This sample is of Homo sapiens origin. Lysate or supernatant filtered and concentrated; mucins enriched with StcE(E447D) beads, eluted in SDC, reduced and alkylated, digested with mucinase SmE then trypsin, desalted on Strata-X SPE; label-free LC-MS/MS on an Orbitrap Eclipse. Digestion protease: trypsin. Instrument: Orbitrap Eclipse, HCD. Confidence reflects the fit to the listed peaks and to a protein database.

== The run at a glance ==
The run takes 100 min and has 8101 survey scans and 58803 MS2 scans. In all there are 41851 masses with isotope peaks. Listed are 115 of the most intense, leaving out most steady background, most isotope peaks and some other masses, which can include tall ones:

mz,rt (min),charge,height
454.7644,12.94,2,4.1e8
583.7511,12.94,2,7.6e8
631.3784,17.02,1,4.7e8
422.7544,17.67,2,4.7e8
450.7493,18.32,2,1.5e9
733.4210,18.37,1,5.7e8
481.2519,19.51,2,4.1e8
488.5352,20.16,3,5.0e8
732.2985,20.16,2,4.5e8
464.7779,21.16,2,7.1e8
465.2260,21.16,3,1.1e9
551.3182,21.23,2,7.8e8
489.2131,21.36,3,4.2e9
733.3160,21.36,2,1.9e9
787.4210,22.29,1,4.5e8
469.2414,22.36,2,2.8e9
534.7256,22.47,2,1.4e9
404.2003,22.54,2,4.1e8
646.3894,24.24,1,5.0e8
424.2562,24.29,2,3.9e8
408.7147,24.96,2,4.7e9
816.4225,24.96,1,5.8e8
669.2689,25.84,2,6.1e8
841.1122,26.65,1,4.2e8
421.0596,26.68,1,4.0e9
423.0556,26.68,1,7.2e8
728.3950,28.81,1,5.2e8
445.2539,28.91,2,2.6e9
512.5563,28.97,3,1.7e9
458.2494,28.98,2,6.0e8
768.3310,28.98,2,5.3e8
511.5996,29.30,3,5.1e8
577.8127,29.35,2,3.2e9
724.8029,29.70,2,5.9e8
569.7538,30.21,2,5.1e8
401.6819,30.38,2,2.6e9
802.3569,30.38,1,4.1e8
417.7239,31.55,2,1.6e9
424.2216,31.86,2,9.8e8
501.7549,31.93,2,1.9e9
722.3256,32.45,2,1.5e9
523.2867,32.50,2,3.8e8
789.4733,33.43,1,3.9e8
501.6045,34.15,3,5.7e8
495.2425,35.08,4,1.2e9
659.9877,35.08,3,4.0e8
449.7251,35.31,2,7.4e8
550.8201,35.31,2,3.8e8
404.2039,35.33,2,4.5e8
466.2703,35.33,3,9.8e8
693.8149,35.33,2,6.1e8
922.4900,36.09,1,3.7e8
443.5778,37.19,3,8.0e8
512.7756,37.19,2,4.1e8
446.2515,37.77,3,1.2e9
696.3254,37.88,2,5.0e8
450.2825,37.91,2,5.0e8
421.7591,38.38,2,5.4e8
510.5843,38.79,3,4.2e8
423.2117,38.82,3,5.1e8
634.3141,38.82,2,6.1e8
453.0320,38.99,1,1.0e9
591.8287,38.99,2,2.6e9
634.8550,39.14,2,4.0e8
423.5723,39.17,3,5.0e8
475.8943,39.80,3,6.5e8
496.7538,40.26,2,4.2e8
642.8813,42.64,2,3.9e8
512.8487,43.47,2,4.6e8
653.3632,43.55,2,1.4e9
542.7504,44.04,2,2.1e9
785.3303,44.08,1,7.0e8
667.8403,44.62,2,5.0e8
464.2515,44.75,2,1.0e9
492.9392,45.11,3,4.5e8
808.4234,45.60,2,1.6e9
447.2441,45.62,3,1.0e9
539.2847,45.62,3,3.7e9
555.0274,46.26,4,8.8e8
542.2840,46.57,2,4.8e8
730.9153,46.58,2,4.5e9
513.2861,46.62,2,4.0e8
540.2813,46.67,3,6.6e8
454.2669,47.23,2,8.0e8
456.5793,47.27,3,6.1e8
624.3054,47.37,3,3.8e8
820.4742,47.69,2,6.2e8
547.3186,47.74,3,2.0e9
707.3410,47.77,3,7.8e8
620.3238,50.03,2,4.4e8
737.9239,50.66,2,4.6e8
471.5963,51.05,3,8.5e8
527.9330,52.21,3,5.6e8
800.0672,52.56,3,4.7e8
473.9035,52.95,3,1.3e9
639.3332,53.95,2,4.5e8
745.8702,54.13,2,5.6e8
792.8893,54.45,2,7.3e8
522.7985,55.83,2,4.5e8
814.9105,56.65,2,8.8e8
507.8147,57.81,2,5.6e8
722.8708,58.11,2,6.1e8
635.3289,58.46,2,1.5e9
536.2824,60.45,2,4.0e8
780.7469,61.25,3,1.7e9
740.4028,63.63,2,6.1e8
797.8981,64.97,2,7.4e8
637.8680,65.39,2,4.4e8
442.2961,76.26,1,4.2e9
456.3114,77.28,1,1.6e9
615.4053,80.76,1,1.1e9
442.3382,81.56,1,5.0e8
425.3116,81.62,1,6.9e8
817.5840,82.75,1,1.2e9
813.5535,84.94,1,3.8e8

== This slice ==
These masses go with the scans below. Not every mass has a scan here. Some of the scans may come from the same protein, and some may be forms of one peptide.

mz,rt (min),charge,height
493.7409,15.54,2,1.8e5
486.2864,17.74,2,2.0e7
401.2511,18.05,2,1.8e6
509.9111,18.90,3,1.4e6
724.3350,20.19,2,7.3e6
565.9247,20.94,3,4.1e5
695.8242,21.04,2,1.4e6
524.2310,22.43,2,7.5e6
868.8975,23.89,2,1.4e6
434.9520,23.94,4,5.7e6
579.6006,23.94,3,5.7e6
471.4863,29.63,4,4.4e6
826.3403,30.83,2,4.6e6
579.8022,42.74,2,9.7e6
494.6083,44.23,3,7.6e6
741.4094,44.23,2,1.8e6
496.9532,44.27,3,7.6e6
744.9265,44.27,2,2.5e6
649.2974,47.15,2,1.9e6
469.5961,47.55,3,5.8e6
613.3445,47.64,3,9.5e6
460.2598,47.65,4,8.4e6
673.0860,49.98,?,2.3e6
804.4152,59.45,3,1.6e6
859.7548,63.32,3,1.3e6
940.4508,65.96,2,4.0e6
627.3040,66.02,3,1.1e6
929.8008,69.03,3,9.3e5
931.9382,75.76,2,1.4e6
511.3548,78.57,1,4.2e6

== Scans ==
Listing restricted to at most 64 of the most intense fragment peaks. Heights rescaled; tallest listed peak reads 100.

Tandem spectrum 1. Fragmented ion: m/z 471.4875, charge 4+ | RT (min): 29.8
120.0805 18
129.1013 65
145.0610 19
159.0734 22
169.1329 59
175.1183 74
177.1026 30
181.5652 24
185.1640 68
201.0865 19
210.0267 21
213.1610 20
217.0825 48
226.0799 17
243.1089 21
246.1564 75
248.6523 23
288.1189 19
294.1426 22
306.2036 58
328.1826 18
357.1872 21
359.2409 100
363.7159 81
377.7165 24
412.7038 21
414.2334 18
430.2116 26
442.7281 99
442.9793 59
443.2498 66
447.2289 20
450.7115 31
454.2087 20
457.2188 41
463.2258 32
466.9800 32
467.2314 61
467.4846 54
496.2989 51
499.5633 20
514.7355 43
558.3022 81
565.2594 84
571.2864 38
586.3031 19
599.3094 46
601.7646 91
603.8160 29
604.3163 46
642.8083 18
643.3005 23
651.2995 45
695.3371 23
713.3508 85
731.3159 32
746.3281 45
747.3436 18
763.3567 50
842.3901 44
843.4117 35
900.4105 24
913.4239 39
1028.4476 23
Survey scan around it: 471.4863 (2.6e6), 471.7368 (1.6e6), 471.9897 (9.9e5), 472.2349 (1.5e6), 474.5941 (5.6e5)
Matched peaks:
- y1 +R, 175.1183
- y2 +A, 246.1564
- y3 +L, 359.2409
- y4 +H, 496.2989
- y4²⁺, 248.6523
- y5 +C, 599.3094
- y6 +N, 713.3508
- y7 +E, 842.3901
- y8 +A, 913.4239
- y8²⁺, 457.2188
- y9 +D, 1028.4476
- y9²⁺, 514.7355
- y10²⁺ +T, 565.2594
- y16⁴⁺, 442.7281
- b4, 430.2116
- b5 +K, 558.3022
- b6²⁺ +P, 328.1826
- b7²⁺ +V, 377.7165
- b12²⁺, 642.8083
- a2, 145.0610
- p-H2O⁴⁺, 466.9800
- p-NH3⁴⁺, 467.2314
- int(TDA), 288.1189
- y16⁴⁺ iso1, 442.9793
- p-NH3⁴⁺ iso1, 467.4846
ID: DGTRKPVTDAENCHLAR 0.99
Source protein: Serotransferrin (TF, Q29443, Bos taurus), a common contaminant

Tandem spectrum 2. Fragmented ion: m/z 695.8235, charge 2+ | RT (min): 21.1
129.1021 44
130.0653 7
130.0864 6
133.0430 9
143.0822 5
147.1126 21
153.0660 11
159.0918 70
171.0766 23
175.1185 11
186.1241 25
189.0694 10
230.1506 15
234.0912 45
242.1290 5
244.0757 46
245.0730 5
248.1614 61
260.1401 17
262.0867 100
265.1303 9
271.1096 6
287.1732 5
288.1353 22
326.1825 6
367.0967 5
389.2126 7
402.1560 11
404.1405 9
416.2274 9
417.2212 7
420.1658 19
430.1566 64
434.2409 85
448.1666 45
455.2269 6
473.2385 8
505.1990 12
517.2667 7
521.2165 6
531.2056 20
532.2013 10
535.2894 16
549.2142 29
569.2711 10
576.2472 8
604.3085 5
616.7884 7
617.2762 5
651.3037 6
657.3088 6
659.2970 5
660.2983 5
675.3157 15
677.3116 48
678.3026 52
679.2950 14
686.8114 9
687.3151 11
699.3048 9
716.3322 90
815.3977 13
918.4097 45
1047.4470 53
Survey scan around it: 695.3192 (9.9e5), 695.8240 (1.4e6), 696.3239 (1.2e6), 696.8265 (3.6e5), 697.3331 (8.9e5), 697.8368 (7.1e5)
Matched peaks:
- y1 +R, 175.1185
- y6, 716.3322
- y7 +V, 815.3977
- y8 +C, 918.4097
- y9 +E, 1047.4470
- y11²⁺ +GK, 616.7884
- b5, 473.2385
- b6 +C, 576.2472
- b7 +V, 675.3157
- y6-NH3, 699.3048
- b4-H2O, 326.1825
- b5-H2O, 455.2269
- b7-H2O, 657.3088
- p-H2O²⁺, 686.8114
- p-NH3²⁺, 687.3151
- int(TGK), 287.1732
ID: GTGKECVPNSNER 0.99
Source protein: Serotransferrin (TF, Q29443, Bos taurus), a common contaminant

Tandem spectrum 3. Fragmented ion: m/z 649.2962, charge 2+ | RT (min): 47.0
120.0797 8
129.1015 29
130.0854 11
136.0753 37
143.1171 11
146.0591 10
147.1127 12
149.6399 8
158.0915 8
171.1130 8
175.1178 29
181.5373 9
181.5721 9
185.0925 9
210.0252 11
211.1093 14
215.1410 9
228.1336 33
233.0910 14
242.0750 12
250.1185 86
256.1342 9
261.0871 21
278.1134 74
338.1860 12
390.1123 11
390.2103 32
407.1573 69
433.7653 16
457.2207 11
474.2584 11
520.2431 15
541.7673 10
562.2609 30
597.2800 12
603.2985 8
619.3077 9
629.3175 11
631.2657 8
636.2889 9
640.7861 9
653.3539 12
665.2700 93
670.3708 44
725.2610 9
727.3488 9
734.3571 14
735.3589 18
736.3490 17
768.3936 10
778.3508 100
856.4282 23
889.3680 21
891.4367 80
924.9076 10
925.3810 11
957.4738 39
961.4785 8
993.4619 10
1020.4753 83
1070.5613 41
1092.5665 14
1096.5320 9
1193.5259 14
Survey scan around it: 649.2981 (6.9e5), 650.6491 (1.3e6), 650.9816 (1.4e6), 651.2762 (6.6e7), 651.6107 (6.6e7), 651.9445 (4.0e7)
Matched peaks:
- y1 +R, 175.1178
- y3 +NT, 390.2103
- y5 +GD, 562.2609
- y6 +C, 665.2700
- y7 +L, 778.3508
- y8 +L, 891.4367
- y9 +E, 1020.4753
- b2 +NY, 278.1134
- b3 +E, 407.1573
- b4 +L, 520.2431
- y1-NH3, 158.0915
- b2-NH3, 261.0871
- a2, 250.1185
- p-NH3²⁺, 640.7861
- imm(Y), 136.0753
ID: NYELLCGDNTR 0.99
Source protein: Serotransferrin (TF, Q29443, Bos taurus), a common contaminant

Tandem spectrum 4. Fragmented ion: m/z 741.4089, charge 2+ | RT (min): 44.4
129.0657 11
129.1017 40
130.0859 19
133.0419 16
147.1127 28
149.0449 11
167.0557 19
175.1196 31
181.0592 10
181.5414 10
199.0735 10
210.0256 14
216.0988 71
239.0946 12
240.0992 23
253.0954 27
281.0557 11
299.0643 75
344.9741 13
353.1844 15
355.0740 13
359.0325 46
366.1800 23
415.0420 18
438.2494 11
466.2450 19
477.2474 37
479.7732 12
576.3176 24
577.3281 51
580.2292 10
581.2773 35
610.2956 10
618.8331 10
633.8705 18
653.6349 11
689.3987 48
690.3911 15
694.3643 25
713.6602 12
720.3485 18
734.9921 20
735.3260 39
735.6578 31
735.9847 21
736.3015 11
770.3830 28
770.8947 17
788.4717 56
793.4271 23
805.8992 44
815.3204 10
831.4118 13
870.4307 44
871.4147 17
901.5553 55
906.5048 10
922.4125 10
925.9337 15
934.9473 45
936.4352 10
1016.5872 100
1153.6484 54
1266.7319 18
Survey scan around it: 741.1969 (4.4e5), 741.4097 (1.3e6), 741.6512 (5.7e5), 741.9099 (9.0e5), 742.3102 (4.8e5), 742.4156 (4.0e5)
Matched peaks:
- y1 +R, 175.1196
- y5, 477.2474
- y6 +V, 576.3176
- y7 +L, 689.3987
- y8 +V, 788.4717
- y9 +I, 901.5553
- y10 +D, 1016.5872
- y11 +H, 1153.6484
- y11²⁺, 577.3281
- y12 +I, 1266.7319
- y12²⁺, 633.8705
- b2 +SQ, 216.0988
- b4 +IH, 466.2450
- b5 +D, 581.2773
- b6 +I, 694.3643
- b7 +V, 793.4271
- b8 +L, 906.5048
- b2-NH3, 199.0735
- a4, 438.2494
- int(HD), 253.0954
- int(IHD), 366.1800
ID: SQIHDIVLVGGSTR 0.99
Source protein: Heat shock cognate 71 kDa protein (HSPA8, P11142)

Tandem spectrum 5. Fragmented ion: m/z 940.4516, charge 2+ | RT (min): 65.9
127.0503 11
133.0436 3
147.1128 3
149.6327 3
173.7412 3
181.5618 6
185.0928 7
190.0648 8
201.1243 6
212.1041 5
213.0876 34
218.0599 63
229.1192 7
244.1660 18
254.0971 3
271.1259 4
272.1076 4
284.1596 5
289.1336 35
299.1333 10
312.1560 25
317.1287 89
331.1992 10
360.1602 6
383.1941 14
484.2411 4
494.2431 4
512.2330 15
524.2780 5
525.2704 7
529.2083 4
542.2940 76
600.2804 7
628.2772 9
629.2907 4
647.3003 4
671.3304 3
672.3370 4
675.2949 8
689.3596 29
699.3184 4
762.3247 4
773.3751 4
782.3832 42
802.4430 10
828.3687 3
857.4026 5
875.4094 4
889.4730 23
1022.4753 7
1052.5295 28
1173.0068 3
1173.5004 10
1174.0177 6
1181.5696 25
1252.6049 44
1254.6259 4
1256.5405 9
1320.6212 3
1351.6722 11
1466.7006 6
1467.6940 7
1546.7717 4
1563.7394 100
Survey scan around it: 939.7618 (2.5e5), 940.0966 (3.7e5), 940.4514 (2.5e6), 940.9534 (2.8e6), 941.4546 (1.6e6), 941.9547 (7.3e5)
Matched peaks:
- y1 +K, 147.1128
- y2 +P, 244.1660
- y3 +S, 331.1992
- y5 +PN, 542.2940
- y6 +F, 689.3596
- y7 +L, 802.4430
- y8 +S, 889.4730
- y9 +Y, 1052.5295
- y10 +E, 1181.5696
- y11 +A, 1252.6049
- y12 +V, 1351.6722
- y13 +D, 1466.7006
- y14 +P, 1563.7394
- y14²⁺, 782.3832
- b2 +C[Carbamidomethyl]G, 218.0599
- b3 +V, 317.1287
- b5 +PD, 529.2083
- b6 +V, 628.2772
- b7 +A, 699.3184
- b8 +E, 828.3687
- y5-H2O, 524.2780
- y5-NH3, 525.2704
- y6-NH3, 672.3370
- y14-NH3, 1546.7717
- y14-H2O²⁺, 773.3751
- a1, 133.0436
- a2, 190.0648
- a3, 289.1336
- a6, 600.2804
- int(SP), 185.0928
- int(SL), 201.1243
- int(PN), 212.1041
- int(PD), 213.0876
- int(PNS), 299.1333
- int(VPD), 312.1560
- int(PDVA), 383.1941
- int(PDVAE), 512.2330
- int(PDVAEY), 675.2949
- y13 iso1, 1467.6940
ID: C[Carbamidomethyl]GVPDVAEYSLFPNSPK 0.99
Source protein: Matrilysin (MMP7, P09237)

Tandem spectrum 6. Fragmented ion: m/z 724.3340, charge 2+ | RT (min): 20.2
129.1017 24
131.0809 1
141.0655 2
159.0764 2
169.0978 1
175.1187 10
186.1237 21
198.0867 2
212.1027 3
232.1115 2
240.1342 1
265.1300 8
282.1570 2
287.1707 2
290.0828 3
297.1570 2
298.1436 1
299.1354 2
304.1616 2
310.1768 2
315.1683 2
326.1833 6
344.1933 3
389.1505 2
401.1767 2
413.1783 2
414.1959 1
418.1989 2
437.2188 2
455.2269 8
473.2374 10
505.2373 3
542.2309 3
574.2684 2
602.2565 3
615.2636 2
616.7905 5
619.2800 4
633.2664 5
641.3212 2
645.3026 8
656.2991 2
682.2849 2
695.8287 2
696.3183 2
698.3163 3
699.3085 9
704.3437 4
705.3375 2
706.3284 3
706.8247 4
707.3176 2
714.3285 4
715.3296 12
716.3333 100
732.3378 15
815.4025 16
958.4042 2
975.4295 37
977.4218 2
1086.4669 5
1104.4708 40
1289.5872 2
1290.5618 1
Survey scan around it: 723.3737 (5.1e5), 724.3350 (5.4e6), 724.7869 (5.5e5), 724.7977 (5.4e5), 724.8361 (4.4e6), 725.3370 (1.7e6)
Compared with scan 2, this peptide measures about 57.02 Da heavier. Recurring here: scan 2's b5, y1, y6 and y7. Moved by the same mass, divided by the ion's charge: that scan's b6 to 633.2664, b7 to 732.3378, y8 to 975.4295, y9 to 1104.4708, y11²⁺ to 645.3026.
Matched peaks:
- y1 +R, 175.1187
- y2 +E, 304.1616
- y3 +N, 418.1989
- y4 +S, 505.2373
- y5 +N, 619.2800
- y6 +P, 716.3333
- y7 +V, 815.4025
- y8 +C[Carbamidomethyl], 975.4295
- y9 +E, 1104.4708
- y10²⁺ +K, 616.7905
- y11 +G, 1289.5872
- y11²⁺, 645.3026
- y12²⁺ +T, 695.8287
- b2 +GT, 159.0764
- b4 +GK, 344.1933
- b5 +E, 473.2374
- b6 +C[Carbamidomethyl], 633.2664
- b7 +V, 732.3378
- y3-NH3, 401.1767
- y5-NH3, 602.2565
- y6-H2O, 698.3163
- y6-NH3, 699.3085
- y8-NH3, 958.4042
- y9-H2O, 1086.4669
- b2-H2O, 141.0655
- b3-H2O, 198.0867
- b4-H2O, 326.1833
- b5-H2O, 455.2269
- b6-H2O, 615.2636
- b7-H2O, 714.3285
- a2, 131.0809
- a7, 704.3437
- p-H2O²⁺, 715.3296
- int(GK), 186.1237
- int(PN), 212.1027
- int(TGK), 287.1707
- int(EC[Carbamidomethyl]), 290.0828
- int(GKE-H2O), 297.1570
- int(PNS), 299.1354
- int(GKE), 315.1683
- int(EC[Carbamidomethyl]V), 389.1505
- int(PNSN), 413.1783
ID: GTGKEC[Carbamidomethyl]VPNSNER 0.99
Source protein: Serotransferrin (TF, Q29443, Bos taurus), a common contaminant

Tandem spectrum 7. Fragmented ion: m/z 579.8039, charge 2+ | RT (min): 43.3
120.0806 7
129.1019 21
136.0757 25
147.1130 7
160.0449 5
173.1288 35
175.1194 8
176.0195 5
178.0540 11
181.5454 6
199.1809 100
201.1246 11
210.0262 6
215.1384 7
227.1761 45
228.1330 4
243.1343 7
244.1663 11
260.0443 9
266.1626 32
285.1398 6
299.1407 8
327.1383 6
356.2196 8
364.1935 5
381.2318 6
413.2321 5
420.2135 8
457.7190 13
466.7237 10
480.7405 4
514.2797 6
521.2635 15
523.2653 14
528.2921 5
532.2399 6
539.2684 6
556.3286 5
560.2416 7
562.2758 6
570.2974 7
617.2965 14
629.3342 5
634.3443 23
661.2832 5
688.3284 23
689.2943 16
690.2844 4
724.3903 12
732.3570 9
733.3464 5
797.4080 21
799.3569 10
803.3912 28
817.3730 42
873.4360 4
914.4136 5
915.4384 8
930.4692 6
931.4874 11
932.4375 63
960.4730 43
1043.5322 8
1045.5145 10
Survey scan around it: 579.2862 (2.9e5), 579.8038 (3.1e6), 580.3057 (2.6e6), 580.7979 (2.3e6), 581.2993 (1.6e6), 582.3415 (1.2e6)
Matched peaks:
- y2 +KP, 244.1663
- y3 +H, 381.2318
- y4 +F, 528.2921
- y5 +T, 629.3342
- y6 +C, 732.3570
- y7 +A, 803.3912
- y8 +E, 932.4375
- y8²⁺, 466.7237
- y9 +L, 1045.5145
- y9²⁺, 523.2653
- b2 +LL, 227.1761
- b3 +E, 356.2196
- b8, 915.4384
- b9 +K, 1043.5322
- y3-NH3, 364.1935
- y8-H2O, 914.4136
- y8-H2O²⁺, 457.7190
- a2, 199.1809
- int(LE-CO), 215.1384
- int(LE), 243.1343
- int(HK), 266.1626
- int(FHK), 413.2321
- int(TFHK), 514.2797
- imm(F), 120.0806
ID: LLEACTFHKP 0.99
Source protein: Serotransferrin (TF, Q29443, Bos taurus), a common contaminant

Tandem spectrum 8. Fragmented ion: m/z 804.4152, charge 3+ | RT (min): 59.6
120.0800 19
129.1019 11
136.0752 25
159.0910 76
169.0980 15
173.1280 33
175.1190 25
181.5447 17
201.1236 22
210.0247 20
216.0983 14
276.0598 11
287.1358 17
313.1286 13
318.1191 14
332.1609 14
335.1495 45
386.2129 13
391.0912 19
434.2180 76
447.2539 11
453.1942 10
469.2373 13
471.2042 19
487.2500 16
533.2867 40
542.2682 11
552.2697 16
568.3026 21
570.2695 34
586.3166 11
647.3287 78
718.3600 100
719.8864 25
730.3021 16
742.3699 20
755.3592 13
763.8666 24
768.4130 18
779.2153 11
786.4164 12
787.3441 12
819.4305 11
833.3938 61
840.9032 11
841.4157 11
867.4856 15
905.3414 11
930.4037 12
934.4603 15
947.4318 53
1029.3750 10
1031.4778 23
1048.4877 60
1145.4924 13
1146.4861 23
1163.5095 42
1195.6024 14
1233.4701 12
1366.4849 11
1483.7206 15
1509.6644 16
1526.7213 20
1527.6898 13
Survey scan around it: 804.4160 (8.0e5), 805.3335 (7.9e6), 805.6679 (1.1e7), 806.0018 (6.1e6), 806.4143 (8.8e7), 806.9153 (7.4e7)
Matched peaks:
- y4, 447.2539
- y7 +SQR[Deamidated], 819.4305
- y8 +D, 934.4603
- y9 +N, 1048.4877
- y13, 1526.7213
- y13²⁺, 763.8666
- b2 +TV, 201.1236
- b5 +TNA, 487.2500
- b6 +V, 586.3166
- y1-H2O, 129.1019
- y9-NH3, 1031.4778
- y13-NH3²⁺, 755.3592
- b5-H2O, 469.2373
- b6-H2O, 568.3026
- b8-H2O, 768.4130
- b9-H2O, 867.4856
- a2, 173.1280
- int(TNA), 287.1358
- int(PAY), 332.1609
- imm(F), 120.0800
- imm(Y), 136.0752
ID: TVTNAVVTVPAYFNDSQR[Deamidated]QATK 0.55; TVTNAVVTVPAYFNDSQ[Deamidated]RQATK 0.30
Source protein: Heat shock cognate 71 kDa protein (HSPA8, P11142), if the peptide is right

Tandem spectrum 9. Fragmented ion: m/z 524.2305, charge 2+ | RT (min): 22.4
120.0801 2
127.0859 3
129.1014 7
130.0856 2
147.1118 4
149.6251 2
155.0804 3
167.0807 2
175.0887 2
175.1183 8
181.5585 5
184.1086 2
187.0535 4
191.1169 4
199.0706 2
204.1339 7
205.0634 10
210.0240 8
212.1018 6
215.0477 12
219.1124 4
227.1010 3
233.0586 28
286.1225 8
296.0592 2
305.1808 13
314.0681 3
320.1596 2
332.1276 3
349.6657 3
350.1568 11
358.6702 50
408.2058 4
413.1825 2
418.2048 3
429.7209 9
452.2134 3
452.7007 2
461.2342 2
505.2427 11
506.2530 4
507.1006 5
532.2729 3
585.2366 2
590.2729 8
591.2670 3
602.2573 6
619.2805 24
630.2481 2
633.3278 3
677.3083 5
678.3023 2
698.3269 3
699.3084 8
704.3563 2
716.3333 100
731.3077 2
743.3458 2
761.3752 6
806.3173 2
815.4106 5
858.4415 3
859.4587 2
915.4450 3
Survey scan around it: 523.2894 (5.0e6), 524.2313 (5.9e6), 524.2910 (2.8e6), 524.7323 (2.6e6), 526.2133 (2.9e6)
Against scan 2, this peptide measures about 343.19 Da lighter. Shared peaks include scan 2's y1, y6 and y7. Moved by the same mass: that scan's b6 to 233.0586 (b2 here), b7 to 332.1276 (b3 here).
Matched peaks:
- y1 +R, 175.1183
- y3 +NE, 418.2048
- y4 +S, 505.2427
- y5 +N, 619.2805
- y6 +P, 716.3333
- y6²⁺, 358.6702
- y7 +V, 815.4106
- y7²⁺, 408.2058
- b2 +EC, 233.0586
- b3 +V, 332.1276
- b6 +PNS, 630.2481
- y5-NH3, 602.2573
- y6-H2O, 698.3269
- y6-NH3, 699.3084
- y6-H2O²⁺, 349.6657
- y6-NH3²⁺, 350.1568
- b2-H2O, 215.0477
- a2, 205.0634
- int(PN-CO), 184.1086
- int(PN), 212.1018
ID: ECVPNSNER 0.99
Source protein: Serotransferrin (TF, Q29443, Bos taurus), a common contaminant

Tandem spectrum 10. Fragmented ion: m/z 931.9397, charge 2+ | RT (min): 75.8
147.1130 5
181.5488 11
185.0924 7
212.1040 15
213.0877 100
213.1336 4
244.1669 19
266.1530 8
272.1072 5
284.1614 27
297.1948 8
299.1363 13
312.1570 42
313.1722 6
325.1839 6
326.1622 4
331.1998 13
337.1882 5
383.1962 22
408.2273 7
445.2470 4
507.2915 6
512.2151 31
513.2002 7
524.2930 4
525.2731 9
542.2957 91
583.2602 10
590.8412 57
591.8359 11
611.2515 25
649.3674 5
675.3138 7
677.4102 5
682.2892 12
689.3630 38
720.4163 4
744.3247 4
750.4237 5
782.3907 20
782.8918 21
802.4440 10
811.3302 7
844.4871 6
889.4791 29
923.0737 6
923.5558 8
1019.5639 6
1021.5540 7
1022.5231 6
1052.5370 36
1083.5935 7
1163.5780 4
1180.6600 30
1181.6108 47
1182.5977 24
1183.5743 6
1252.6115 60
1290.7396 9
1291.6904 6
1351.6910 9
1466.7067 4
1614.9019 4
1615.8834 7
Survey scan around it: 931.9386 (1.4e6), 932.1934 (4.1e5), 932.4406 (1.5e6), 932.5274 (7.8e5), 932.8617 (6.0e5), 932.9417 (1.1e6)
Compared with scan 5, the neutral mass is about 17.02 Da lighter. Shared peaks include that scan's y6, y7, y8, y9, y11, y12, y13 and y14²⁺. Moved by the same mass: that scan's b6 to 611.2515, b7 to 682.2892, b8 to 811.3302.
Matched peaks:
- y1 +K, 147.1130
- y2 +P, 244.1669
- y3 +S, 331.1998
- y4 +N, 445.2470
- y5 +P, 542.2957
- y6 +F, 689.3630
- y7 +L, 802.4440
- y8 +S, 889.4791
- y9 +Y, 1052.5370
- y11 +AE, 1252.6115
- y12 +V, 1351.6910
- y13 +D, 1466.7067
- y14²⁺ +P, 782.3907
- b6, 611.2515
- b7 +A, 682.2892
- b8 +E, 811.3302
- y5-H2O, 524.2930
- y5-NH3, 525.2731
- y10-H2O, 1163.5780
- a3, 272.1072
- int(PNS), 299.1363
- int(VPD), 312.1570
- int(PDVA), 383.1962
- y14²⁺ iso1, 782.8918
ID: C[Pyro-carbamidomethyl]GVPDVAEYSLFPNSPK 0.70
Source protein: Matrilysin (MMP7, P09237), if the peptide is right

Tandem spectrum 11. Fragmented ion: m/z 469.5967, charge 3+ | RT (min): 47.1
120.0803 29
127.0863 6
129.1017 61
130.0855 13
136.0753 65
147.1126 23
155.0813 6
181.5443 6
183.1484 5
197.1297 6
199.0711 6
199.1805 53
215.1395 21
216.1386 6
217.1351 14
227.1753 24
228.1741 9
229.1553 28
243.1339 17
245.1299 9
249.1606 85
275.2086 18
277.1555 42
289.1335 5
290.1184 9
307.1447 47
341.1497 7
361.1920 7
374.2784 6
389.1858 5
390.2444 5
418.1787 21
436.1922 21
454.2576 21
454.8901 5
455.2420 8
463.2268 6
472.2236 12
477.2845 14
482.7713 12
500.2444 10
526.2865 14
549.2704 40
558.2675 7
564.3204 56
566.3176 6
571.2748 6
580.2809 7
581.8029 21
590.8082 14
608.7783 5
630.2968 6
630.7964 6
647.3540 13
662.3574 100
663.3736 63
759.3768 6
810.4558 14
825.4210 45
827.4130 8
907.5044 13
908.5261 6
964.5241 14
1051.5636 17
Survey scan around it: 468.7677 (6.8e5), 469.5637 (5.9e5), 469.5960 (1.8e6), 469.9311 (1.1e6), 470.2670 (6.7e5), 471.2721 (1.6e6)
Matched peaks:
- y1 +K, 147.1126
- y2 +K, 275.2086
- y3 +V, 374.2784
- y4 +C, 477.2845
- y5 +S, 564.3204
- y6 +V, 663.3736
- y7 +F, 810.4558
- y8 +P, 907.5044
- y8²⁺, 454.2576
- y9 +G, 964.5241
- y9²⁺, 482.7713
- y10 +S, 1051.5636
- y10²⁺, 526.2865
- y11²⁺ +E, 590.8082
- y12²⁺ +L, 647.3540
- b2 +IL, 227.1753
- y1-H2O, 129.1017
- y1-NH3, 130.0855
- y11-H2O²⁺, 581.8029
- a2, 199.1805
- int(VSC), 290.1184
- int(SGPF), 389.1858
- imm(F), 120.0803
ID: ILESGPFVSCVKK 0.99
Source protein: Serotransferrin (TF, Q29443, Bos taurus), a common contaminant

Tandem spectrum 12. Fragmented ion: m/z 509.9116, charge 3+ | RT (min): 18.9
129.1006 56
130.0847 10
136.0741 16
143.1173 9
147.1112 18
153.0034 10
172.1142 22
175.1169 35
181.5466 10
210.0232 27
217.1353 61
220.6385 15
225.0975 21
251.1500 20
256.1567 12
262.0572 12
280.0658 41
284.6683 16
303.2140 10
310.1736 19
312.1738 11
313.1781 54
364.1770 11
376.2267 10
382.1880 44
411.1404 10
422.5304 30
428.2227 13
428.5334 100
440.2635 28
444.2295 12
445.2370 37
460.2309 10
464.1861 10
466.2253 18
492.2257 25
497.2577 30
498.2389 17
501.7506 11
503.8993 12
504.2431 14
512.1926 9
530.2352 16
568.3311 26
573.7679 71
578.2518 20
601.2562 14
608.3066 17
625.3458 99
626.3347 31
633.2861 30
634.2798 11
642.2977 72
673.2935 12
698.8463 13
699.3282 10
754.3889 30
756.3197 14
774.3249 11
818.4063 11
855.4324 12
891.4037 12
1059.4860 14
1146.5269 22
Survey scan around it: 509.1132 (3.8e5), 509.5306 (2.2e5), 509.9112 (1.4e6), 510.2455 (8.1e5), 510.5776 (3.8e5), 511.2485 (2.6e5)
Matched peaks:
- y1 +K, 147.1112
- y2 +R, 303.2140
- y3²⁺ +H, 220.6385
- y4²⁺ +A, 256.1567
- y11, 1146.5269
- y11²⁺, 573.7679
- y12²⁺ +H, 642.2977
- y12³⁺, 428.5334
- y13²⁺ +L, 698.8463
- y13³⁺, 466.2253
- b3 +MLH, 382.1880
- y1-H2O, 129.1006
- y1-NH3, 130.0847
- y12-H2O²⁺, 633.2861
- b3-H2O, 364.1770
- a2, 217.1353
- p-H2O³⁺, 503.8993
ID: MLHACTSEGSAHRK 0.98
Source protein: Hepatocyte growth factor activator serine protease (HGFAC, Q04756)

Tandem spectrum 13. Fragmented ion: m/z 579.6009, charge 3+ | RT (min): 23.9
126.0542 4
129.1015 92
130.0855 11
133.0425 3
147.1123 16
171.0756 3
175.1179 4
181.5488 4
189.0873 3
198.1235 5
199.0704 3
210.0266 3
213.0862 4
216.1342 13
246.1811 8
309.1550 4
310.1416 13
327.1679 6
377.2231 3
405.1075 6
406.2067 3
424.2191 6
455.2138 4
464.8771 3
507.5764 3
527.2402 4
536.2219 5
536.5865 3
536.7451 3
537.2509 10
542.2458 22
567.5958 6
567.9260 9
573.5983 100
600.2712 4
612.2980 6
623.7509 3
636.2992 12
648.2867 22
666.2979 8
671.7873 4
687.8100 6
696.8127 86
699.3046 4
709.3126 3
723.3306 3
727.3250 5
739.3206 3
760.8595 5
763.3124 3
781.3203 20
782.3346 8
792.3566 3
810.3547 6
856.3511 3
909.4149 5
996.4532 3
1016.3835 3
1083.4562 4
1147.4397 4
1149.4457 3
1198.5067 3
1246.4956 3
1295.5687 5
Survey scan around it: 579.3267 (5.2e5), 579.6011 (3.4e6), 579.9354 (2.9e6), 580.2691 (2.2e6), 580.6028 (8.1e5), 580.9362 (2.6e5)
Matched peaks:
- y1 +K, 147.1123
- y2 +V, 246.1811
- y3 +M, 377.2231
- y4 +C[Carbamidomethyl], 537.2509
- y5 +E, 666.2979
- y6 +D, 781.3203
- y7 +K, 909.4149
- y7²⁺, 455.2138
- y8 +S, 996.4532
- y9²⁺ +S, 542.2458
- y10 +D, 1198.5067
- y11 +P, 1295.5687
- y11²⁺, 648.2867
- y12²⁺ +P, 696.8127
- y12³⁺, 464.8771
- y13²⁺ +K, 760.8595
- y13³⁺, 507.5764
- y14³⁺ +S, 536.5865
- y1-H2O, 129.1015
- y1-NH3, 130.0855
- y6-H2O, 763.3124
- y12-H2O²⁺, 687.8100
- b2-H2O, 199.0704
- b3-H2O, 327.1679
- b4-H2O, 424.2191
- b6-H2O, 636.2992
- b7-H2O, 723.3306
- b12-H2O²⁺, 671.7873
- a2, 189.0873
- p-H2O³⁺, 573.5983
- int(SK-H2O), 198.1235
- int(PD), 213.0862
- int(SK), 216.1342
- int(PPD), 310.1416
- int(DEC[Carbamidomethyl]), 405.1075
- int(PPDSSK), 612.2980
- imm(C(cam)), 133.0425
ID: ESKPPDSSKDEC[Carbamidomethyl]MVK 0.99
Source protein: Serotransferrin (TF, Q29443, Bos taurus), a common contaminant

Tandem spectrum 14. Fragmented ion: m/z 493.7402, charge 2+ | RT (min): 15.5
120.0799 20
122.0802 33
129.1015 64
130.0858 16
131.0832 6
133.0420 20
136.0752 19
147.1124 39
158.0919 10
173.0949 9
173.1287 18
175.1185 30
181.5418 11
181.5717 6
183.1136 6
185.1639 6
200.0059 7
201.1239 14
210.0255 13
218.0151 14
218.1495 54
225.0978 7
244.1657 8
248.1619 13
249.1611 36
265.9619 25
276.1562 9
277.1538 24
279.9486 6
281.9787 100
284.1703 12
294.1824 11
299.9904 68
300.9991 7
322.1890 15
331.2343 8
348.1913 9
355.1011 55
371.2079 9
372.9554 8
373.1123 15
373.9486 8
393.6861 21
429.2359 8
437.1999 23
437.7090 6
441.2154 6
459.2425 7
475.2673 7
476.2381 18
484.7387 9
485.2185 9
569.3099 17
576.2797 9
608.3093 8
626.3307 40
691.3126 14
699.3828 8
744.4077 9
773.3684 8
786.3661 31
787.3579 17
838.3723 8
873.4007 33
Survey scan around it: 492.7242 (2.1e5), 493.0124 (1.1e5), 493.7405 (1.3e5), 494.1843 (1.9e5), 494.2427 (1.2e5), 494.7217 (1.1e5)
Matched peaks:
- y1 +K, 147.1124
- y2 +H, 284.1703
- y3 +S, 371.2079
- y5 +PT, 569.3099
- y6 +G, 626.3307
- y7 +C[Carbamidomethyl], 786.3661
- y7²⁺, 393.6861
- y8 +S, 873.4007
- y8²⁺, 437.1999
- b2 +LS, 201.1239
- y1-NH3, 130.0858
- y5-H2O²⁺, 276.1562
- y6-H2O, 608.3093
- b2-H2O, 183.1136
- a2, 173.1287
- p-H2O²⁺, 484.7387
- p-NH3²⁺, 485.2185
ID: LSC[Carbamidomethyl]GPTSHK 0.99
Source protein: Low-density lipoprotein receptor-related protein 8 (LRP8, Q14114)

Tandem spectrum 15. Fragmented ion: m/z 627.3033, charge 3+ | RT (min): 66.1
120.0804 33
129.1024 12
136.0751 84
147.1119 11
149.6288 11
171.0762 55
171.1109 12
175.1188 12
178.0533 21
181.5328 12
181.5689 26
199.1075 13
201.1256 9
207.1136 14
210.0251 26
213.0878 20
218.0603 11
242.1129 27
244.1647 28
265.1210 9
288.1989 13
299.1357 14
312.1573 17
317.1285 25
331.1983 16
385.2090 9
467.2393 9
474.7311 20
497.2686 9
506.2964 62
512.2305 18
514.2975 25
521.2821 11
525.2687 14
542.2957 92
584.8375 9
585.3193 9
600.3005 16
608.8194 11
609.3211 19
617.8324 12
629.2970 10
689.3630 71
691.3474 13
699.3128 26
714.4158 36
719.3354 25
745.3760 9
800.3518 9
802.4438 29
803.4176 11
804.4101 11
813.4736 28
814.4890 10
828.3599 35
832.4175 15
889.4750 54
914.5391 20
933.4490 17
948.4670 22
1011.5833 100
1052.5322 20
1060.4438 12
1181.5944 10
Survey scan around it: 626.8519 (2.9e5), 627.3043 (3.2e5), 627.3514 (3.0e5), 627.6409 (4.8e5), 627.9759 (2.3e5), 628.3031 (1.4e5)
The same neutral mass as scan 5, in a different charge state and at about the same time. Shared peaks include scan 5's y2, y3, y5, y6, y7, y8, y9 and y10.
Matched peaks:
- y1 +K, 147.1119
- y2 +P, 244.1647
- y3 +S, 331.1983
- y5 +PN, 542.2957
- y6 +F, 689.3630
- y7 +L, 802.4438
- y8 +S, 889.4750
- y9 +Y, 1052.5322
- y10 +E, 1181.5944
- b2 +C[Carbamidomethyl]G, 218.0603
- b3 +V, 317.1285
- b7, 699.3128
- b8 +E, 828.3599
- y1-H2O, 129.1024
- y5-NH3, 525.2687
- b10-H2O, 1060.4438
- int(PNS), 299.1357
- int(VPD), 312.1573
- imm(F), 120.0804
- imm(Y), 136.0751
ID: C[Carbamidomethyl]GVPDVAEYSLFPNSPK 0.99
Source protein: Matrilysin (MMP7, P09237)

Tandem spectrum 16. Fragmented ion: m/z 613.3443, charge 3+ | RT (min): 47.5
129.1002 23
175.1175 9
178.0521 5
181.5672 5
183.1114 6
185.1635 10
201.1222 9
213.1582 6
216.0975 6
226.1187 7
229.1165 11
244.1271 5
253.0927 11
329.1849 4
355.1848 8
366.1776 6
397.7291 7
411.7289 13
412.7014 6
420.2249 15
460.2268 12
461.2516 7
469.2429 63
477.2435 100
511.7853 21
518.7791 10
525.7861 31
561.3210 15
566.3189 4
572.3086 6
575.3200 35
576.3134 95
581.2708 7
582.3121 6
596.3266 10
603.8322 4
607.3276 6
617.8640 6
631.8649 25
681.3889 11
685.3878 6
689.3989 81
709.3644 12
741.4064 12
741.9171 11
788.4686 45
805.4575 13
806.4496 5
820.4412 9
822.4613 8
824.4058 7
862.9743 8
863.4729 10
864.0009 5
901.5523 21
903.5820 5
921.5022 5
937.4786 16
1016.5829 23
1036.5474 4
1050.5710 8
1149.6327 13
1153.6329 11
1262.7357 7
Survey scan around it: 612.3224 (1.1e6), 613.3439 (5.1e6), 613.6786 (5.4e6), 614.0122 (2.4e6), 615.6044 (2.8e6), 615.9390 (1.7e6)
Against scan 4, this peptide measures about 356.21 Da heavier. Shared peaks include that scan's y1, y5, y6, y7, y8, y9, y10 and y11. Shifted by that mass: scan 4's b2 to 572.3086 (b5 here), b4 to 822.4613 (b7 here), b5 to 937.4786 (b8 here), b6 to 1050.5710 (b9 here), b7 to 1149.6327 (b10 here).
Matched peaks:
- y1 +R, 175.1175
- y4 +GST, 420.2249
- y5 +G, 477.2435
- y6 +V, 576.3134
- y7 +L, 689.3989
- y8 +V, 788.4686
- y9 +I, 901.5523
- y10 +D, 1016.5829
- y11 +H, 1153.6329
- y14²⁺ +SQI, 741.4064
- y15²⁺ +K, 805.4575
- y16²⁺ +D, 862.9743
- b2 +LD, 229.1165
- b5 +KSQ, 572.3086
- b6 +I, 685.3878
- b7 +H, 822.4613
- b7²⁺, 411.7289
- b8 +D, 937.4786
- b8²⁺, 469.2429
- b9 +I, 1050.5710
- b9²⁺, 525.7861
- b10 +V, 1149.6327
- b10²⁺, 575.3200
- b11²⁺ +L, 631.8649
- b12²⁺ +V, 681.3889
- b10-H2O²⁺, 566.3189
- a2, 201.1222
- int(SQ), 216.0975
- int(HD), 253.0927
- int(SQI), 329.1849
- int(IHD), 366.1776
- y16²⁺ iso1, 863.4729
ID: LDKSQIHDIVLVGGSTR 0.99
Source protein: Heat shock cognate 71 kDa protein (HSPA8, P11142)

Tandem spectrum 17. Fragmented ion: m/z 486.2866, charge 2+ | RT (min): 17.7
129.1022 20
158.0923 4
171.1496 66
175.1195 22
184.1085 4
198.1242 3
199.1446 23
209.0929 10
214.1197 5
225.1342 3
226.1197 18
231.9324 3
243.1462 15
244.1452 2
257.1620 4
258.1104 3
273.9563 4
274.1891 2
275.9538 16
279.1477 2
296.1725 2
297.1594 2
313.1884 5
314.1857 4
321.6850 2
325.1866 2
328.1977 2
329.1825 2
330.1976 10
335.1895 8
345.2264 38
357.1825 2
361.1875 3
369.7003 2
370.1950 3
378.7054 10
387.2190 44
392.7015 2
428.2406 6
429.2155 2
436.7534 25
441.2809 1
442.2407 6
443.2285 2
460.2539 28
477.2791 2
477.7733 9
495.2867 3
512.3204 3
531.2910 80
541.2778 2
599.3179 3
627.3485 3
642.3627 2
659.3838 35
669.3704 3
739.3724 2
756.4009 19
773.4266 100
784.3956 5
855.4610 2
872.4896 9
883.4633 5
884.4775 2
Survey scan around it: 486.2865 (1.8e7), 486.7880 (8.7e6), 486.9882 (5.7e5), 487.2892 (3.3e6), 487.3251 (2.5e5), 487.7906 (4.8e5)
Matched peaks:
- y1 +R, 175.1195
- y2 +V, 274.1891
- y3 +A, 345.2264
- y4 +D, 460.2539
- y5 +A, 531.2910
- y6 +K, 659.3838
- y6²⁺, 330.1976
- y7 +N, 773.4266
- y7²⁺, 387.2190
- y8 +V, 872.4896
- y8²⁺, 436.7534
- b2 +VV, 199.1446
- b3 +N, 313.1884
- b4 +K, 441.2809
- b5 +A, 512.3204
- b6 +D, 627.3485
- y1-NH3, 158.0923
- y2-NH3, 257.1620
- y3-NH3, 328.1977
- y4-H2O, 442.2407
- y4-NH3, 443.2285
- y6-NH3, 642.3627
- y6-NH3²⁺, 321.6850
- y7-NH3, 756.4009
- y7-NH3²⁺, 378.7054
- y8-NH3²⁺, 428.2406
- a2, 171.1496
- p-H2O²⁺, 477.2791
- p-NH3²⁺, 477.7733
- int(VN), 214.1197
- int(NK), 243.1462
- int(ADA), 258.1104
- int(NKA), 314.1857
ID: VVNKADAVR 0.99
Source protein: Inter-alpha-trypsin inhibitor heavy chain H4 (ITIH4, Q3T052, Bos taurus), a common contaminant

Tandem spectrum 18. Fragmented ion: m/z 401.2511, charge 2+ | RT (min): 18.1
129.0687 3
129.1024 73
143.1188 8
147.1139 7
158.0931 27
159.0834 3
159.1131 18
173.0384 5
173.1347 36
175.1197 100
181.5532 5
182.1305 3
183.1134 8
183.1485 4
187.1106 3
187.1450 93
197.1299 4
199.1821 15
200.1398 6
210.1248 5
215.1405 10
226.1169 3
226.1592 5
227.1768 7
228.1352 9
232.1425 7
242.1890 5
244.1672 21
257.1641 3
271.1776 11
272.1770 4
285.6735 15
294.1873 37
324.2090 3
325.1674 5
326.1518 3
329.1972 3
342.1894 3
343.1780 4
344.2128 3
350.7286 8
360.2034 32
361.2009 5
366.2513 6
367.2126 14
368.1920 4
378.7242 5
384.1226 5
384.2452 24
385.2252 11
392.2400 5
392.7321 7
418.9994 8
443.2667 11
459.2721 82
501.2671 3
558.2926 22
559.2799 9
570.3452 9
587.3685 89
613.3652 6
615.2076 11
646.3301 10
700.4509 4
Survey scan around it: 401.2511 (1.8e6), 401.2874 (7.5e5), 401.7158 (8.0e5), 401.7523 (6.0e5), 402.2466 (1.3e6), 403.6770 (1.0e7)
Matched peaks:
- y1 +R, 175.1197
- y2 +G, 232.1425
- y3 +Q, 360.2034
- y4 +V, 459.2721
- y5 +K, 587.3685
- y5²⁺, 294.1873
- y6 +L, 700.4509
- y6²⁺, 350.7286
- b2 +TL, 215.1405
- y1-NH3, 158.0931
- y3-H2O, 342.1894
- y3-NH3, 343.1780
- y5-NH3, 570.3452
- y5-NH3²⁺, 285.6735
- b2-H2O, 197.1299
- a2, 187.1450
- int(VQ-CO), 200.1398
- int(VQ), 228.1352
- int(LK), 242.1890
ID: TLKVQGR 0.99
Source protein: Inter-alpha-trypsin inhibitor heavy chain H4 (ITIH4, Q3T052, Bos taurus), a common contaminant

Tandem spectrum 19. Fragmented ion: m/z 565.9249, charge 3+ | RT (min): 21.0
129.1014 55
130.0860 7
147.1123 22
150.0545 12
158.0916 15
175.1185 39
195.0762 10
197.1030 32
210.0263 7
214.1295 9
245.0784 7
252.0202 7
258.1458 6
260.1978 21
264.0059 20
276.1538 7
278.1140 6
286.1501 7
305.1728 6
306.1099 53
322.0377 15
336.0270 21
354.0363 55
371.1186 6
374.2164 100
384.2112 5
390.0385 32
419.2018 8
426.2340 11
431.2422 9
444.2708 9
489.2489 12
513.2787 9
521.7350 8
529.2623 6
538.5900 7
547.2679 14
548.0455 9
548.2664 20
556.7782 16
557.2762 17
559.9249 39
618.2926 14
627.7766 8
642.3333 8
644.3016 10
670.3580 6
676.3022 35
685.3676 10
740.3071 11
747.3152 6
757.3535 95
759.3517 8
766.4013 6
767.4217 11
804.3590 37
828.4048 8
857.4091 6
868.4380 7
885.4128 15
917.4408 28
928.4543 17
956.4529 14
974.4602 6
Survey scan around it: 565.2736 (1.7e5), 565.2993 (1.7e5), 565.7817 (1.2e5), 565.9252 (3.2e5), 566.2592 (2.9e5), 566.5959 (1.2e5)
Against scan 13, this peptide measures about 41.03 Da lighter. The peaks in common include scan 13's y1. Shifted by that mass, divided by the ion's charge: scan 13's y6 to 740.3071, y9²⁺ to 521.7350, y11²⁺ to 627.7766, y12²⁺ to 676.3022.
Matched peaks:
- y1 +K, 147.1123
- y6, 740.3071
- y9²⁺ +SSK, 521.7350
- y11²⁺ +PD, 627.7766
- y12²⁺ +P, 676.3022
- b9, 956.4529
- y1-NH3, 130.0860
- y12-CH4SO²⁺, 644.3016
- p-H2O³⁺, 559.9249
ID: ESKPPDSSKDECM[Oxidation]VK 0.70
Source protein: Serotransferrin (TF, Q29443, Bos taurus), a common contaminant, if the peptide is right

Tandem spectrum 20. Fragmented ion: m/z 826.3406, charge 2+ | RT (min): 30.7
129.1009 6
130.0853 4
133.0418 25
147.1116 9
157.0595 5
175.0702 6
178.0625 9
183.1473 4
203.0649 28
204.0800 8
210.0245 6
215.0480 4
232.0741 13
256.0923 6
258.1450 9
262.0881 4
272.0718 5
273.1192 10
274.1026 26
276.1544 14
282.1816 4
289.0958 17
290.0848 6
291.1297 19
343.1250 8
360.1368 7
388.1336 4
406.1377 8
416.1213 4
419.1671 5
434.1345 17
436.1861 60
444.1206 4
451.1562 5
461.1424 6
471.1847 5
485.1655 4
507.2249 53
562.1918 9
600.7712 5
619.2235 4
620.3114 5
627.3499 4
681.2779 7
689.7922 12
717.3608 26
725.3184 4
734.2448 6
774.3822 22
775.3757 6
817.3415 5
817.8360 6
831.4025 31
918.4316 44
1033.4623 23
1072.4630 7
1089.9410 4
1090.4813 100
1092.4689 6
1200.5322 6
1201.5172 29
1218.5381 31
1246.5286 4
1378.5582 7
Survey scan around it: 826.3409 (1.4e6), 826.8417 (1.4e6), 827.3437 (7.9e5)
Matched peaks:
- y1 +K, 147.1116
- y2 +E, 276.1544
- y3 +C[Carbamidomethyl], 436.1861
- y4 +A, 507.2249
- y5 +L, 620.3114
- y6 +P, 717.3608
- y7 +G, 774.3822
- y8 +G, 831.4025
- y9 +S, 918.4316
- y10 +D, 1033.4623
- y11 +G, 1090.4813
- y12 +Q, 1218.5381
- y13 +C[Carbamidomethyl], 1378.5582
- y13²⁺, 689.7922
- y14²⁺ +A, 725.3184
- b2 +SD, 203.0649
- b3 +A, 274.1026
- b4 +C[Carbamidomethyl], 434.1345
- b5 +Q, 562.1918
- b6 +G, 619.2235
- b7 +D, 734.2448
- y1-H2O, 129.1009
- y1-NH3, 130.0853
- y2-H2O, 258.1450
- y3-NH3, 419.1671
- y11-H2O, 1072.4630
- y12-H2O, 1200.5322
- y12-NH3, 1201.5172
- y12-H2O²⁺, 600.7712
- y13-NH3²⁺, 681.2779
- b3-H2O, 256.0923
- b4-H2O, 416.1213
- a2, 175.0702
- a4, 406.1377
- p-H2O²⁺, 817.3415
- p-NH3²⁺, 817.8360
- int(AC[Carbamidomethyl]-CO), 204.0800
- int(AC[Carbamidomethyl]), 232.0741
- int(PLA), 282.1816
- int(C[Carbamidomethyl]Q), 289.0958
- int(AC[Carbamidomethyl]Q), 360.1368
- int(C[Carbamidomethyl]QGD), 461.1424
- imm(C(cam)), 133.0418
ID: SDAC[Carbamidomethyl]QGDSGGPLAC[Carbamidomethyl]EK 0.99
Source protein: Hepatocyte growth factor activator serine protease (HGFAC, Q04756)

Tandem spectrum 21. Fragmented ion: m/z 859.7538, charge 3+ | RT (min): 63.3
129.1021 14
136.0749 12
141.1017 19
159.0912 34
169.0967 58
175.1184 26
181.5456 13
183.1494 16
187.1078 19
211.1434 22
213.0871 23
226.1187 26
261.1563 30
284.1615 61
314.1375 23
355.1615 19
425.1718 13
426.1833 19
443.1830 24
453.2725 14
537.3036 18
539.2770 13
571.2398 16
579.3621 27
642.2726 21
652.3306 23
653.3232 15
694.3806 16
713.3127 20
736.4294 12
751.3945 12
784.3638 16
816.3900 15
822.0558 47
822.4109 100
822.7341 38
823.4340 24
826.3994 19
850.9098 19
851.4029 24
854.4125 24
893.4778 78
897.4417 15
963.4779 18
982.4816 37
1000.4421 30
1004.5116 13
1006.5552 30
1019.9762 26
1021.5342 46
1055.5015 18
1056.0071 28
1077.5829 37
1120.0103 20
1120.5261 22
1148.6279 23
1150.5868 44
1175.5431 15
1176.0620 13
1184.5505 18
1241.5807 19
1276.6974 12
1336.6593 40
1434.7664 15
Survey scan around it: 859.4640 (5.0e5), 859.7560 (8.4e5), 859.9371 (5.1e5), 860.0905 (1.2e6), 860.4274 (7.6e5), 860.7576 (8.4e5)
Matched peaks:
- y1 +R, 175.1184
- y4 +YLK, 579.3621
- y5 +D, 694.3806
- y7 +AQ, 893.4778
- y8 +Q, 1021.5342
- y9 +E, 1150.5868
- y10 +W, 1336.6593
- y14²⁺, 897.4417
- y17²⁺ +GGM, 1019.9762
- y18²⁺ +A, 1055.5015
- y19²⁺ +E, 1120.0103
- y21³⁺ +PQ, 822.0558
- b2 +LP, 211.1434
- b5 +QEA, 539.2770
- b7 +GG, 653.3232
- b8 +M, 784.3638
- b10 +SE, 1000.4421
- b12 +LQ, 1241.5807
- y8-NH3, 1004.5116
- y16-H2O²⁺, 982.4816
- y20-NH3²⁺, 1175.5431
- a2, 183.1494
- int(PQE), 355.1615
- imm(Y), 136.0749
- imm(W), 159.0912
- y18²⁺ iso1, 1056.0071
ID: LPQEAGGMSELQWEQAQDYLKR 0.99
Source protein: Matrilysin (MMP7, P09237)

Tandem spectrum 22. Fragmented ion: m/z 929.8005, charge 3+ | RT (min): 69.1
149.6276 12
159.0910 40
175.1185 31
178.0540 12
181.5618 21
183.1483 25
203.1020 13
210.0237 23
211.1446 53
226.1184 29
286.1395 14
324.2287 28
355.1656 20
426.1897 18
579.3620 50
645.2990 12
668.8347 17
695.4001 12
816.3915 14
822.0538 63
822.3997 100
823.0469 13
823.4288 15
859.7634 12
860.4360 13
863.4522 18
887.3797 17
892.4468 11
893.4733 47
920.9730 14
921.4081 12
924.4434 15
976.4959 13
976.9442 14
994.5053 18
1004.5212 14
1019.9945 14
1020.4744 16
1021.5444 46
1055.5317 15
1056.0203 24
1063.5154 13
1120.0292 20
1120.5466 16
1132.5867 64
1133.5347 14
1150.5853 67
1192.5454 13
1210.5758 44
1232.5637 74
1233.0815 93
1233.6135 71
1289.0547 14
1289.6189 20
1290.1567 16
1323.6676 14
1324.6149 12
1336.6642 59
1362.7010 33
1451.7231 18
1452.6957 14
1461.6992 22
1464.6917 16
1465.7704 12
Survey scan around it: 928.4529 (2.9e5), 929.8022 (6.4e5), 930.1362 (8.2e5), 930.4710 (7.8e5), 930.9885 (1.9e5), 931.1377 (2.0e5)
Against scan 21, the neutral mass is about 210.14 Da heavier. The peaks in common include scan 21's y1, y4, y8, y9, y10, y17²⁺, y19²⁺ and y21³⁺. Moved by the same mass: scan 21's b8 to 994.5053 (b10 here), b10 to 1210.5758 (b12 here), b12 to 1451.7231 (b14 here).
Matched peaks:
- y1 +R, 175.1185
- y4 +YLK, 579.3620
- y8, 1021.5444
- y9 +E, 1150.5853
- y10 +W, 1336.6642
- y10²⁺, 668.8347
- y17²⁺, 1019.9945
- y19²⁺ +EA, 1120.0292
- y21³⁺ +PQ, 822.0538
- b2 +LP, 211.1446
- b3 +L, 324.2287
- b10, 994.5053
- b12 +SE, 1210.5758
- b13 +L, 1323.6676
- b14 +Q, 1451.7231
- y8-NH3, 1004.5212
- y9-H2O, 1132.5867
- b10-H2O, 976.4959
- b11-H2O, 1063.5154
- a2, 183.1483
- int(PQ), 226.1184
- imm(W), 159.0910
ID: LPLPQEAGGMSELQWEQAQDYLKR 0.98
Source protein: Matrilysin (MMP7, P09237)

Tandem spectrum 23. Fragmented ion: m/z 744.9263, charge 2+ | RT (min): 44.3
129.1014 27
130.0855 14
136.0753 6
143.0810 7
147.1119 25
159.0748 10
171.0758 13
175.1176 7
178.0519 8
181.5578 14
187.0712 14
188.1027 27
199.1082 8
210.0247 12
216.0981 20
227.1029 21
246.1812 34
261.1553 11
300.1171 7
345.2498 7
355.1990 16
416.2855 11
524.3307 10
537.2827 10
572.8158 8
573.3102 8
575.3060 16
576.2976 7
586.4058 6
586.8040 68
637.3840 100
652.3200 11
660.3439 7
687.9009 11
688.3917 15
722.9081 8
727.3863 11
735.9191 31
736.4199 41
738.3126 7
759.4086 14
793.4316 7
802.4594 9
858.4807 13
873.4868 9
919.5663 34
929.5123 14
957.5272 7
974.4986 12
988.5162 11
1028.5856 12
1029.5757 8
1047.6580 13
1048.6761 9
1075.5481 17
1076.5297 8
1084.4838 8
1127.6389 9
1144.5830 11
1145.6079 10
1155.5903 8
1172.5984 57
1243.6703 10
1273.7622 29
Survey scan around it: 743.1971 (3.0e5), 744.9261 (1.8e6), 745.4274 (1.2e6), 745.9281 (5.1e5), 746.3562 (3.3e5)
Matched peaks:
- y1 +K, 147.1119
- y2 +V, 246.1812
- y3 +V, 345.2498
- y4 +A, 416.2855
- y9, 919.5663
- y10 +K, 1047.6580
- y10²⁺, 524.3307
- y12 +PE, 1273.7622
- y12²⁺, 637.3840
- y13²⁺ +T, 687.9009
- b2 +NT, 216.0981
- b9, 974.4986
- b10²⁺ +V, 537.2827
- b11 +A, 1144.5830
- b12 +V, 1243.6703
- y1-H2O, 129.1014
- y1-NH3, 130.0855
- a2, 188.1027
- p-H2O²⁺, 735.9191
- p-NH3²⁺, 736.4199
- int(TP), 199.1082
- int(PE), 227.1029
- int(PEK), 355.1990
- imm(Y), 136.0753
ID: NTPEKGYLAVAVVK 0.99
Source protein: Serotransferrin (TF, Q29443, Bos taurus), a common contaminant

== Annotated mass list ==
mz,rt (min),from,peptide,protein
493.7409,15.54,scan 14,LSC[Carbamidomethyl]GPTSHK,LRP8
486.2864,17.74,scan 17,VVNKADAVR,"ITIH4 of Bos taurus, a contaminant"
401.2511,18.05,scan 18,TLKVQGR,"ITIH4 of Bos taurus, a contaminant"
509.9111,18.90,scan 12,MLHACTSEGSAHRK,HGFAC
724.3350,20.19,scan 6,GTGKEC[Carbamidomethyl]VPNSNER,"TF of Bos taurus, a contaminant"
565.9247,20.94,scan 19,ESKPPDSSKDECM[Oxidation]VK (uncertain),"TF of Bos taurus, a contaminant, if the peptide is right"
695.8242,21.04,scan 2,GTGKECVPNSNER,"TF of Bos taurus, a contaminant"
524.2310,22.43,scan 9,ECVPNSNER,"TF of Bos taurus, a contaminant"
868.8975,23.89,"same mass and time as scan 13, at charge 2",ESKPPDSSKDEC[Carbamidomethyl]MVK,"TF of Bos taurus, a contaminant"
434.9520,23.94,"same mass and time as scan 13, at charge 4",ESKPPDSSKDEC[Carbamidomethyl]MVK,"TF of Bos taurus, a contaminant"
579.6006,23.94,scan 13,ESKPPDSSKDEC[Carbamidomethyl]MVK,"TF of Bos taurus, a contaminant"
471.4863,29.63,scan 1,DGTRKPVTDAENCHLAR,"TF of Bos taurus, a contaminant"
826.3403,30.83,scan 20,SDAC[Carbamidomethyl]QGDSGGPLAC[Carbamidomethyl]EK,HGFAC
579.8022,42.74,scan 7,LLEACTFHKP,"TF of Bos taurus, a contaminant"
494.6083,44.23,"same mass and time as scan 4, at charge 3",SQIHDIVLVGGSTR,HSPA8
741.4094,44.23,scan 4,SQIHDIVLVGGSTR,HSPA8
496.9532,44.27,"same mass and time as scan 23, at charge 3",NTPEKGYLAVAVVK,"TF of Bos taurus, a contaminant"
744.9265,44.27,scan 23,NTPEKGYLAVAVVK,"TF of Bos taurus, a contaminant"
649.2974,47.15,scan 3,NYELLCGDNTR,"TF of Bos taurus, a contaminant"
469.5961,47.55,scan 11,ILESGPFVSCVKK,"TF of Bos taurus, a contaminant"
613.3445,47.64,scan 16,LDKSQIHDIVLVGGSTR,HSPA8
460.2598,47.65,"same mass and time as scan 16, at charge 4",LDKSQIHDIVLVGGSTR,HSPA8
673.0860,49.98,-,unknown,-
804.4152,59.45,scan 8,TVTNAVVTVPAYFNDSQR[Deamidated]QATK (uncertain),"HSPA8, if the peptide is right"
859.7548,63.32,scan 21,LPQEAGGMSELQWEQAQDYLKR,MMP7
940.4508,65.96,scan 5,C[Carbamidomethyl]GVPDVAEYSLFPNSPK,MMP7
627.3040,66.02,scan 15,C[Carbamidomethyl]GVPDVAEYSLFPNSPK,MMP7
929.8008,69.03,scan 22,LPLPQEAGGMSELQWEQAQDYLKR,MMP7
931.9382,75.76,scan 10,C[Pyro-carbamidomethyl]GVPDVAEYSLFPNSPK (uncertain),"MMP7, if the peptide is right"
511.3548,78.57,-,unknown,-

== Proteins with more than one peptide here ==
- Scans 1, 2, 3, 6, 7, 9, 11, 13 and 23: 8 peptides of Serotransferrin (TF, Q29443, Bos taurus), a common contaminant. These scans cover residues 48-60, 245-255, 351-365, 443-456, 527-539, 591-607 and 695-704 of its 704 residues. Scan 19 may belong here too.
- Scans 4 and 16: 2 peptides of Heat shock cognate 71 kDa protein (HSPA8, P11142). These scans cover residues 326-342 of its 646 residues. Scan 8 may belong here too.
- Scans 5, 15, 21 and 22: 3 peptides of Matrilysin (MMP7, P09237). These scans cover residues 18-41 and 87-103 of its 267 residues. Scan 10 may belong here too.
- Scans 12 and 20: 2 peptides of Hepatocyte growth factor activator serine protease (HGFAC, Q04756). These scans cover residues 118-131 and 591-606 of its 655 residues.
- Scans 17 and 18: 2 peptides of Inter-alpha-trypsin inhibitor heavy chain H4 (ITIH4, Q3T052, Bos taurus), a common contaminant. These scans cover residues 58-66 and 882-888 of its 916 residues.